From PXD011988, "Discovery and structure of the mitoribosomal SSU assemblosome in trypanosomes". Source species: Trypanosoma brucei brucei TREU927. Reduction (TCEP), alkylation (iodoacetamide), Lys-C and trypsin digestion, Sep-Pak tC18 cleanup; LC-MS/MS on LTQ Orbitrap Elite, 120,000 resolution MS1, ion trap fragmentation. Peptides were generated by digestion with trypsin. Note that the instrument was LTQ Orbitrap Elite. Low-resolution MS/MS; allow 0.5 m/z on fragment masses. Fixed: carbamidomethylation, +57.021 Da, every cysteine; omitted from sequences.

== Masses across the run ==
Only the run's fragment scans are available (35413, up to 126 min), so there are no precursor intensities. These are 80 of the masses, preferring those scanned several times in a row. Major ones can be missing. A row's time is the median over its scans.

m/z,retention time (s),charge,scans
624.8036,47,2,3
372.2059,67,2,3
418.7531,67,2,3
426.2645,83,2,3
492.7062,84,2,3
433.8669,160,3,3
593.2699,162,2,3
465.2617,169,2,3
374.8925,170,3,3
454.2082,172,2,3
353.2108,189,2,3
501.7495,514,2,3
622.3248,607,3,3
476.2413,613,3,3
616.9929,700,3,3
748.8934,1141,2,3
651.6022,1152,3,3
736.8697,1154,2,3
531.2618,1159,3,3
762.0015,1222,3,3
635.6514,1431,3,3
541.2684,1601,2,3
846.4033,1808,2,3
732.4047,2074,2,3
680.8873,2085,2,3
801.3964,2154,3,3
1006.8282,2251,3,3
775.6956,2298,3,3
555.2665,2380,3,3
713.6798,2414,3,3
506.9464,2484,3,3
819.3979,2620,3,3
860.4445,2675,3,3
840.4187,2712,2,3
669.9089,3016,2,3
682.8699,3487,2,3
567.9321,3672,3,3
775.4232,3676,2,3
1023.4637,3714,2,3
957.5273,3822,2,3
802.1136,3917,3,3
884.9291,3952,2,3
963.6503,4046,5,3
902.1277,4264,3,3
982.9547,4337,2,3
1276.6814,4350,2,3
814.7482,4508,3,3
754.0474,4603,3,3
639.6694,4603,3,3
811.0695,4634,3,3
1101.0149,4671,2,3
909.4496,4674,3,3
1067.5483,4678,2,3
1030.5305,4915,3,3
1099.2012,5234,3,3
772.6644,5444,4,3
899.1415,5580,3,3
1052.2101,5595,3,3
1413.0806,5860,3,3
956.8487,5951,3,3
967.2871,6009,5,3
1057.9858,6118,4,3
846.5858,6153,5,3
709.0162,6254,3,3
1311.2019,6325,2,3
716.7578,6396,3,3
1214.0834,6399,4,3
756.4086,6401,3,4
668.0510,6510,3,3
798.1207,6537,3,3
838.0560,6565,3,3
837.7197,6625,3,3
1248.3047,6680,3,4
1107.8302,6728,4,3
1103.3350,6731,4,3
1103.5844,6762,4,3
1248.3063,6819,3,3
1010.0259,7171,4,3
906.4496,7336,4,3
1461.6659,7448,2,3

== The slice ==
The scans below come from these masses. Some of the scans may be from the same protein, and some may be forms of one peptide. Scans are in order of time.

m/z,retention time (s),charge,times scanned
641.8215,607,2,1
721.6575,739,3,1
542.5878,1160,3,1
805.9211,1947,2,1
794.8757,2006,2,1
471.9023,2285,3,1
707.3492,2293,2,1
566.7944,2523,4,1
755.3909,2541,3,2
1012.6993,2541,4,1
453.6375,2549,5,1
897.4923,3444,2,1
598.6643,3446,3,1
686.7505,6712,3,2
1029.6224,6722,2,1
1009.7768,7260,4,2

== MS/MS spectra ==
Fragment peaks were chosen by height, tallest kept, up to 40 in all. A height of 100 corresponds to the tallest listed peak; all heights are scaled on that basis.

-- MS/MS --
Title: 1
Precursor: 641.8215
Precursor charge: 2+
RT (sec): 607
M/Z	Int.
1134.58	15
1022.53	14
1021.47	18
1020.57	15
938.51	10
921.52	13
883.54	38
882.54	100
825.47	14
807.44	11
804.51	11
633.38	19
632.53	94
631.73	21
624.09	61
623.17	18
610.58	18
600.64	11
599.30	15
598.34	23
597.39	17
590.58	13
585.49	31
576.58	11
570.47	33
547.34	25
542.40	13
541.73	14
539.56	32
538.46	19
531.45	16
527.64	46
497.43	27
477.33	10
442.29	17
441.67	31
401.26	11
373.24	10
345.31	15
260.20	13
Peptide call: LSAEPTSHDLGR - probable
Explained peaks: 345.31 -> y3; 373.24 -> a4; 401.26 -> b4; 441.67 -> y8^2; 541.73 -> y10^2; 585.49 -> y11^2; 597.39 -> y5; 632.53 -> parent-18^2; 882.54 -> y8; 883.54 -> y8 13C; 938.51 -> b9

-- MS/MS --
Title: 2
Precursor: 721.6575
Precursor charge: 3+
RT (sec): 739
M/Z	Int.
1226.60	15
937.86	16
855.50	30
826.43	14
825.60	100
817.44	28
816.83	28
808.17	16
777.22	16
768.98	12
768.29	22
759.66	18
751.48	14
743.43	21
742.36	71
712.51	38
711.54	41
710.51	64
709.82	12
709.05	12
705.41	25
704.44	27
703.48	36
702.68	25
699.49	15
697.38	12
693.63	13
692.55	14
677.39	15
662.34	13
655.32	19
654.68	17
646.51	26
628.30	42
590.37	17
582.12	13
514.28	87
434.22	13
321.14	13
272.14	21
Peptide call: RKDFDDCGANELNNPQNR - probable
Explained peaks: 272.14 -> y2-17; 514.28 -> y4; 590.37 -> b10^2; 628.30 -> y5; 654.68 -> b11^2; 662.34 -> b5; 742.36 -> y6; 743.43 -> y6 13C; 751.48 -> y13^2; 768.29 -> b13^2; 777.22 -> b6; 816.83 -> b14-17^2 or b14-18^2; 825.60 -> b14^2; 855.50 -> y7; 937.86 -> b16^2; 1226.60 -> y11

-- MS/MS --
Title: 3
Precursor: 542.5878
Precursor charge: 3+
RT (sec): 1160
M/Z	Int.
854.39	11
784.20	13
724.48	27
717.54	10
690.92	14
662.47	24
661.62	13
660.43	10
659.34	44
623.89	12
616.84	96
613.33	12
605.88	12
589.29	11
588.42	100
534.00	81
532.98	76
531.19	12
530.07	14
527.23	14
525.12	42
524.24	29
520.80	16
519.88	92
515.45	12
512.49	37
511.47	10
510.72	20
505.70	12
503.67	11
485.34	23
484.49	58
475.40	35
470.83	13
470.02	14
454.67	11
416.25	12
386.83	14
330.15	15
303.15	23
Peptide call: GSDVHDDGAIAGDLGAR - probable
Explained peaks: 303.15 -> y3; 330.15 -> y7^2; 386.83 -> y8^2; 416.25 -> y4; 475.40 -> b10-18^2; 484.49 -> b10^2; 519.88 -> b11^2; 588.42 -> y6; 589.29 -> y6 13C; 605.88 -> b13^2; 659.34 -> y7; 660.43 -> y7 13C; 662.47 -> b14^2; 690.92 -> b15^2; 717.54 -> b16-18^2; 854.39 -> b9

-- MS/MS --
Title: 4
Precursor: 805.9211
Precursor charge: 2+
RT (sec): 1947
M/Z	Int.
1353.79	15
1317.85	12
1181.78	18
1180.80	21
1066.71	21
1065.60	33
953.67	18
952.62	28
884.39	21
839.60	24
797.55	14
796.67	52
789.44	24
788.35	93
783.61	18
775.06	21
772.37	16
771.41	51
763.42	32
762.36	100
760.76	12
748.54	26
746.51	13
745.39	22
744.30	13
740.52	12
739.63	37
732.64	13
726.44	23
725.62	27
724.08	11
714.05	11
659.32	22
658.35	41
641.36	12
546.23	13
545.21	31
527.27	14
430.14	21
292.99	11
Peptide call: KQVEQLLLLDHCN isolated at M+1 - secure
Explained peaks: 292.99 -> y2; 430.14 -> y3; 527.27 -> y4-18; 545.21 -> y4; 546.23 -> y4 13C; 641.36 -> y5-17; 658.35 -> y5; 659.32 -> y5 13C; 739.63 -> b12^2; 771.41 -> y6; 772.37 -> y6 13C; 796.67 -> parent-18^2; 839.60 -> b7; 884.39 -> y7; 952.62 -> b8; 953.67 -> b8 13C; 1065.60 -> b9; 1066.71 -> b9 13C; 1180.80 -> b10; 1181.78 -> b10 13C; 1317.85 -> b11; 1353.79 -> y11

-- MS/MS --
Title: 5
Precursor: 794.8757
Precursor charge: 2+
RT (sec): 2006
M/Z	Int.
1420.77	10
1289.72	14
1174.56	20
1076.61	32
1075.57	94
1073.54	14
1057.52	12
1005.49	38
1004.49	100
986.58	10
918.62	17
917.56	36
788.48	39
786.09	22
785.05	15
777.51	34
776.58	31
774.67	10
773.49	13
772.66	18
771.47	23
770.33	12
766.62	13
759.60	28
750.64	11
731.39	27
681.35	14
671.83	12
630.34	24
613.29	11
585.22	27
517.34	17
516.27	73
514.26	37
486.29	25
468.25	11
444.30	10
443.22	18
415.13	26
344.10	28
Peptide call: APMDVASEGTNPMLR - secure
Explained peaks: 415.13 -> b4; 486.29 -> a5; 514.26 -> b5; 516.27 -> y4; 517.34 -> y4 13C; 585.22 -> b6; 613.29 -> y5-17; 630.34 -> y5; 731.39 -> y6; 759.60 -> y14^2; 770.33 -> y7-18; 771.47 -> y7-17; 786.09 -> parent-18^2; 788.48 -> y7; 917.56 -> y8; 918.62 -> y8 13C; 1004.49 -> y9; 1005.49 -> y9 13C; 1057.52 -> y10-18; 1073.54 -> b11; 1075.57 -> y10; 1076.61 -> y10 13C; 1174.56 -> y11; 1289.72 -> y12; 1420.77 -> y13

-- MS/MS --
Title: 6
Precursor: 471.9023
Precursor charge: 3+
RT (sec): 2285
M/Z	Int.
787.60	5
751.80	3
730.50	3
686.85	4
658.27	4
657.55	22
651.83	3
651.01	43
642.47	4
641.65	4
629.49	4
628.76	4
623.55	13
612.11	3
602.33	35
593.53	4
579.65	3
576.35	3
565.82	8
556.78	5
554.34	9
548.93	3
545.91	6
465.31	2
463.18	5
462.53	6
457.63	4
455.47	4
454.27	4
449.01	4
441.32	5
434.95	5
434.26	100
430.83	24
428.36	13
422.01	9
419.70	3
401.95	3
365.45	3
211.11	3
Peptide call: LPLDDFHSWQR - secure
Explained peaks: 211.11 -> b2; 419.70 -> b7^2; 422.01 -> y6-18^2 or y6-17^2; 428.36 -> y10-18^3; 430.83 -> y6^2; 434.26 -> y10^3; 463.18 -> b8^2; 545.91 -> y8^2; 554.34 -> b5; 576.35 -> y4; 602.33 -> y9^2; 651.01 -> y10^2

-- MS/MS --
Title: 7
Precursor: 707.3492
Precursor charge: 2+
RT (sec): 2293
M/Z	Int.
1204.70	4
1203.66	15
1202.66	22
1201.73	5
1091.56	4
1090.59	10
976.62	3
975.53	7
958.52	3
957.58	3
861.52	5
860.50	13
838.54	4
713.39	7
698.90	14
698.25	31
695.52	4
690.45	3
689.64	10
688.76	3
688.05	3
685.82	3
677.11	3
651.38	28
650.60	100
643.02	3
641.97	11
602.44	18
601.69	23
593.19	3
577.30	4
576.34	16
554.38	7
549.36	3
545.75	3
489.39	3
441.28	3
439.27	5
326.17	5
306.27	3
The same neutral mass as scan 6, in a different charge state and at about the same time. Shared peaks include that scan's b5, y4, y8^2, y9^2 and y10^2.
Peptide call: LPLDDFHSWQR - secure
Explained peaks: 306.27 -> b3-18; 439.27 -> b4; 489.39 -> y3; 545.75 -> y8^2; 554.38 -> b5; 576.34 -> y4; 577.30 -> y4 13C; 602.44 -> y9^2; 641.97 -> y10-18^2; 650.60 -> y10^2; 695.52 -> y5-18; 698.25 -> parent-18^2; 713.39 -> y5; 838.54 -> b7; 860.50 -> y6; 861.52 -> y6 13C; 957.58 -> y7-18; 958.52 -> y7-17; 975.53 -> y7; 976.62 -> y7 13C; 1090.59 -> y8; 1091.56 -> y8 13C; 1203.66 -> y9; 1204.70 -> y9 13C

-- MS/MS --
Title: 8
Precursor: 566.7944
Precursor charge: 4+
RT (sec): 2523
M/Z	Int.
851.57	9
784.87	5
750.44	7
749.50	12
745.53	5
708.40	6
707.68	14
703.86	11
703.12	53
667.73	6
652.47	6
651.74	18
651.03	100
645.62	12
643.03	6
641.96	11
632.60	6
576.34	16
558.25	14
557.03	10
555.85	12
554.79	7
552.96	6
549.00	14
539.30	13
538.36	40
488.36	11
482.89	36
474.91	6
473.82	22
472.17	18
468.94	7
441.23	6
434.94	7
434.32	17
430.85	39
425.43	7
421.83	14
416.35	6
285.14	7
Against scan 6, this peptide measures about 850.46 Da heavier. Shared peaks include scan 6's y4, y10^2 and y10^3.
Peptide call: DGSRPPLKLPLDDFHSWQR - probable
Explained peaks: 285.14 -> y2-18; 416.35 -> b4; 430.85 -> b12^3 or y6^2; 434.32 -> y10^3; 472.17 -> y11^3 or y3-17; 473.82 -> b9-18^2; 482.89 -> b9^2; 488.36 -> y7^2; 558.25 -> y4-18; 576.34 -> y4; 641.96 -> y10-18^2; 645.62 -> b12^2; 651.03 -> y10^2; 703.12 -> b13^2; 707.68 -> y11^2; 851.57 -> b8

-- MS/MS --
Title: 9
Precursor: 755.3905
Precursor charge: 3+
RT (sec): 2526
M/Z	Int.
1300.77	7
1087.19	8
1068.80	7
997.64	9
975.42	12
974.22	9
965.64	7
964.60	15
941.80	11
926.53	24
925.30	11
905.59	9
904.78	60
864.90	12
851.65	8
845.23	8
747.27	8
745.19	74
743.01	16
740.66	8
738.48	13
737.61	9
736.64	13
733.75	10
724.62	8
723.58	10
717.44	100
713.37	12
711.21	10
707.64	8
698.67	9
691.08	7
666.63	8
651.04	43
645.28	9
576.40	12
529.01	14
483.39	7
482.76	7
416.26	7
The same neutral mass as scan 8, at another charge and at about the same time. The peaks in common include scan 8's b4, b8, b9^2, b12^2, y4, y10^2 and y11^2.
Peptide call: DGSRPPLKLPLDDFHSWQR - probable
Explained peaks: 416.26 -> b4; 482.76 -> b9^2; 576.40 -> y4; 645.28 -> b12^2; 651.04 -> y10^2; 707.64 -> y11^2; 713.37 -> y5; 717.44 -> y18^3; 723.58 -> b7; 845.23 -> b15^2; 851.65 -> b8; 925.30 -> y15^2; 964.60 -> b9; 965.64 -> b9 13C; 975.42 -> y7; 1300.77 -> y10

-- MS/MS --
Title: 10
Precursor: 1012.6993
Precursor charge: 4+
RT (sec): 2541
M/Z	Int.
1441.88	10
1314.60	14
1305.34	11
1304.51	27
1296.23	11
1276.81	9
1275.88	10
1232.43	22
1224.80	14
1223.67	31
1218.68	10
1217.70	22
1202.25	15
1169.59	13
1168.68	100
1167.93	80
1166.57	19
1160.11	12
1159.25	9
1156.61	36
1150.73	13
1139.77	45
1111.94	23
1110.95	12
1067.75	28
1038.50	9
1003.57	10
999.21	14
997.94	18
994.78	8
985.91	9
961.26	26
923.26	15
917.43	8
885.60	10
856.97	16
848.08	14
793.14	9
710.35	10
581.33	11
Peptide call: GGESLHPCSLQGGCGSQGGSSN(deam)CAFVTHPSTACVQWLR - outside chance; or GGESLHPCSLQGGCGSQGGSSNCAFVTHPSTACVQWLR isolated at M+1 - outside chance
Explained peaks, assuming the first: 581.33 -> b6; 793.14 -> b16^2; 856.97 -> b17^2; 885.60 -> b18^2; 917.43 -> y25-18^3; 1038.50 -> b10; 1111.94 -> y19^2; 1139.77 -> y20^2; 1156.61 -> y32^3; 1166.57 -> b11; 1168.68 -> y21^2; 1217.70 -> y10; 1218.68 -> y10 13C; 1223.67 -> b12; 1224.80 -> b12 13C; 1232.43 -> y22^2; 1304.51 -> y24^2; 1441.88 -> y27^2

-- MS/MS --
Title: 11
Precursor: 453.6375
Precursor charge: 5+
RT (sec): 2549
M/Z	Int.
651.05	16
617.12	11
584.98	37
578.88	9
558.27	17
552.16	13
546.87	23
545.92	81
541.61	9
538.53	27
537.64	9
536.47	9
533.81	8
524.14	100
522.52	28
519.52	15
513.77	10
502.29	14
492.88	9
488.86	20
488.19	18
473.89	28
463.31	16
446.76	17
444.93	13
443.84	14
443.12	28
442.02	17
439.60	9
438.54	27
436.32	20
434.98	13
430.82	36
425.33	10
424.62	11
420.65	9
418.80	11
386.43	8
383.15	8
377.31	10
Peptide call: DGSRPPLKLPLDDFHSWQR - probable
Explained peaks: 430.82 -> b12^3 or y6^2; 545.92 -> y8^2; 584.98 -> y14^3; 651.05 -> y10^2

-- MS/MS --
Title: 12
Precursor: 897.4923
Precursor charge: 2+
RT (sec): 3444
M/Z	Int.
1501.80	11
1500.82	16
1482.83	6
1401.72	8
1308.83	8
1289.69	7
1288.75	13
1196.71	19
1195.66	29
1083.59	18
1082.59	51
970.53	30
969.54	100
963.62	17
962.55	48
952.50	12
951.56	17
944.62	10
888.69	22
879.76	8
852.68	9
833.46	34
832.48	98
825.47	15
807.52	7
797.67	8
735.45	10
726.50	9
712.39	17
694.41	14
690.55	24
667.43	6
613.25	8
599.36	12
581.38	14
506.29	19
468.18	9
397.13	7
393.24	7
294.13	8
Peptide call: EAVDALLLHPNDIVFK - secure
Explained peaks: 294.13 -> y2; 393.24 -> y3; 397.13 -> b4-18; 468.18 -> b5-18; 506.29 -> y4; 581.38 -> b6-18; 599.36 -> b6; 690.55 -> y12^2; 694.41 -> b7-18; 712.39 -> b7; 735.45 -> y6; 797.67 -> y14^2; 807.52 -> b8-18; 825.47 -> b8; 832.48 -> y7; 833.46 -> y7 13C; 888.69 -> parent-18^2; 944.62 -> b9-18; 951.56 -> y8-18; 962.55 -> b9; 963.62 -> b9 13C; 969.54 -> y8; 970.53 -> y8 13C; 1082.59 -> y9; 1083.59 -> y9 13C; 1195.66 -> y10; 1196.71 -> y10 13C; 1288.75 -> b12; 1289.69 -> b12 13C; 1308.83 -> y11; 1401.72 -> b13; 1482.83 -> b14-18; 1500.82 -> b14; 1501.80 -> b14 13C

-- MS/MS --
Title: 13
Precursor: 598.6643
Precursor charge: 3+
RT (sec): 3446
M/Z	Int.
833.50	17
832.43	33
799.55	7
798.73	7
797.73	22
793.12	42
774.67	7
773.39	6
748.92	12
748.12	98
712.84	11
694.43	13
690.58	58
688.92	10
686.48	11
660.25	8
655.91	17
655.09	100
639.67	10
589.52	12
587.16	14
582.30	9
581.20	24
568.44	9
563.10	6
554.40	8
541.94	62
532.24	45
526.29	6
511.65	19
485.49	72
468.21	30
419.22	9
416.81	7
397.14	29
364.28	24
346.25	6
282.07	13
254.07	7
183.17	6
The same neutral mass as scan 12, in a different charge state and at about the same time. The peaks in common include scan 12's y7, y12^2 and y14^2.
Peptide call: EAVDALLLHPNDIVFK - secure
Explained peaks: 183.17 -> b2-18; 282.07 -> b3-18; 397.14 -> b4-18; 416.81 -> y7^2; 468.21 -> b5-18; 485.49 -> y8^2; 532.24 -> y14^3; 541.94 -> y9^2; 581.20 -> b6-18; 582.30 -> b6-18 13C; 587.16 -> b11^2; 589.52 -> y10-18^2; 655.09 -> y11^2; 690.58 -> y12^2; 694.43 -> b7-18; 748.12 -> y13^2; 797.73 -> y14^2; 832.43 -> y7; 833.50 -> y7 13C

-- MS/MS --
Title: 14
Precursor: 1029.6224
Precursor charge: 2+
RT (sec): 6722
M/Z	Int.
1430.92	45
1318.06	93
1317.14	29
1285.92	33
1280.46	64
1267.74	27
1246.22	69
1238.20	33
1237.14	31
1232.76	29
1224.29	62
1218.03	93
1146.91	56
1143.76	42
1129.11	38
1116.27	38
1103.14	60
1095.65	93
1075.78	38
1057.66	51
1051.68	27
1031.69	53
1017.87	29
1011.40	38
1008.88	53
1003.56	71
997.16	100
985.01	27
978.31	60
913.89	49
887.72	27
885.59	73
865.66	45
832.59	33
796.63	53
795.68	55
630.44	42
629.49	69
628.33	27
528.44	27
Peptide call: VPPTALLVELLVALTPQAGR - probable
Explained peaks: 528.44 -> y5; 629.49 -> y6; 832.59 -> y16^2; 1146.91 -> b11; 1267.74 -> y12; 1317.14 -> b13

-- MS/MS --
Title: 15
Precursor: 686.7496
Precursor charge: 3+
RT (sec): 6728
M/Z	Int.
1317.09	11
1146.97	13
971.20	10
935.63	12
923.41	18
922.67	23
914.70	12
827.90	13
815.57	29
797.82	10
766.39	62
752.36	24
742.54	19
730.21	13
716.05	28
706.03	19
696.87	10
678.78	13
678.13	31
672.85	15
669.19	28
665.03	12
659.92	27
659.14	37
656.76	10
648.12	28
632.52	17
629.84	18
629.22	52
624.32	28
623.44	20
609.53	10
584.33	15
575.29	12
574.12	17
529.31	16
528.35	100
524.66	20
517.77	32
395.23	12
Peptide call: VPPTALLVELLVALTPQAGR - probable
Explained peaks: 395.23 -> b4; 517.77 -> b10^2; 528.35 -> y5; 529.31 -> y5 13C; 574.12 -> b11^2; 623.44 -> b12^2; 629.22 -> y6; 659.14 -> b13^2; 742.54 -> y7; 766.39 -> b15^2; 922.67 -> y18-18^2; 971.20 -> y19-18^2

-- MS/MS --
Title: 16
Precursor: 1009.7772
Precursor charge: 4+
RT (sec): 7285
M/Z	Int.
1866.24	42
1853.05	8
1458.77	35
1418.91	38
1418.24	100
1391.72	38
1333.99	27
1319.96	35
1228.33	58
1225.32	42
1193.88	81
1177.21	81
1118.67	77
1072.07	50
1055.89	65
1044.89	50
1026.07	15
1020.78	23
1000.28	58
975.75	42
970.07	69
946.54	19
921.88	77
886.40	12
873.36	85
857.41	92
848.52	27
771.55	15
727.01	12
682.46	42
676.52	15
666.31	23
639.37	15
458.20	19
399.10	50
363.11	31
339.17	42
Peptide call: unidentified

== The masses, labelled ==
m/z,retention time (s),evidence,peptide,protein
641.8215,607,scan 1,LSAEPTSHDLGR,Tb08.5H5.930
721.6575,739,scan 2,RKDFDDCGANELNNPQNR,Tb08.5H5.930
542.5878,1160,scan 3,GSDVHDDGAIAGDLGAR,Tb08.5H5.930
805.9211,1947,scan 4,KQVEQLLLLDHCN isolated at M+1,Tb08.5H5.930
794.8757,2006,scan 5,APMDVASEGTNPMLR,Tb08.5H5.930
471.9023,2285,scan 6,LPLDDFHSWQR,Tb08.30K1.710
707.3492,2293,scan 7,LPLDDFHSWQR,Tb08.30K1.710
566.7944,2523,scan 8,DGSRPPLKLPLDDFHSWQR,Tb08.30K1.710
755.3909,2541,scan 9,DGSRPPLKLPLDDFHSWQR,Tb08.30K1.710
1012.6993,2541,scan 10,GGESLHPCSLQGGCGSQGGSSN(deam)CAFVTHPSTACVQWLR (only a guess),"Tb08.5H5.930, if the peptide is right"
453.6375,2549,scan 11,DGSRPPLKLPLDDFHSWQR,Tb08.30K1.710
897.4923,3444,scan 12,EAVDALLLHPNDIVFK,Tb08.30K1.710
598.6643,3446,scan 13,EAVDALLLHPNDIVFK,Tb08.30K1.710
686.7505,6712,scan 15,VPPTALLVELLVALTPQAGR,Tb08.5H5.930
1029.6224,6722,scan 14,VPPTALLVELLVALTPQAGR,Tb08.5H5.930
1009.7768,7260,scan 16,unassigned,-

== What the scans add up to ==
- Scans 1, 2, 3, 4, 5, 14 and 15: 6 peptides of Uncharacterized protein (Tb08.5H5.930, Q57UG8). These scans cover residues 148-174, 813-830, 1014-1030, 1065-1084 and 1447-1459 of its 1459 residues. Scan 10 may belong here too.
- Scans 6, 7, 8, 9, 11, 12 and 13: 3 peptides of Uncharacterized protein (Tb08.30K1.710, Q57TT3). These scans cover residues 490-508 and 548-563 of its 585 residues.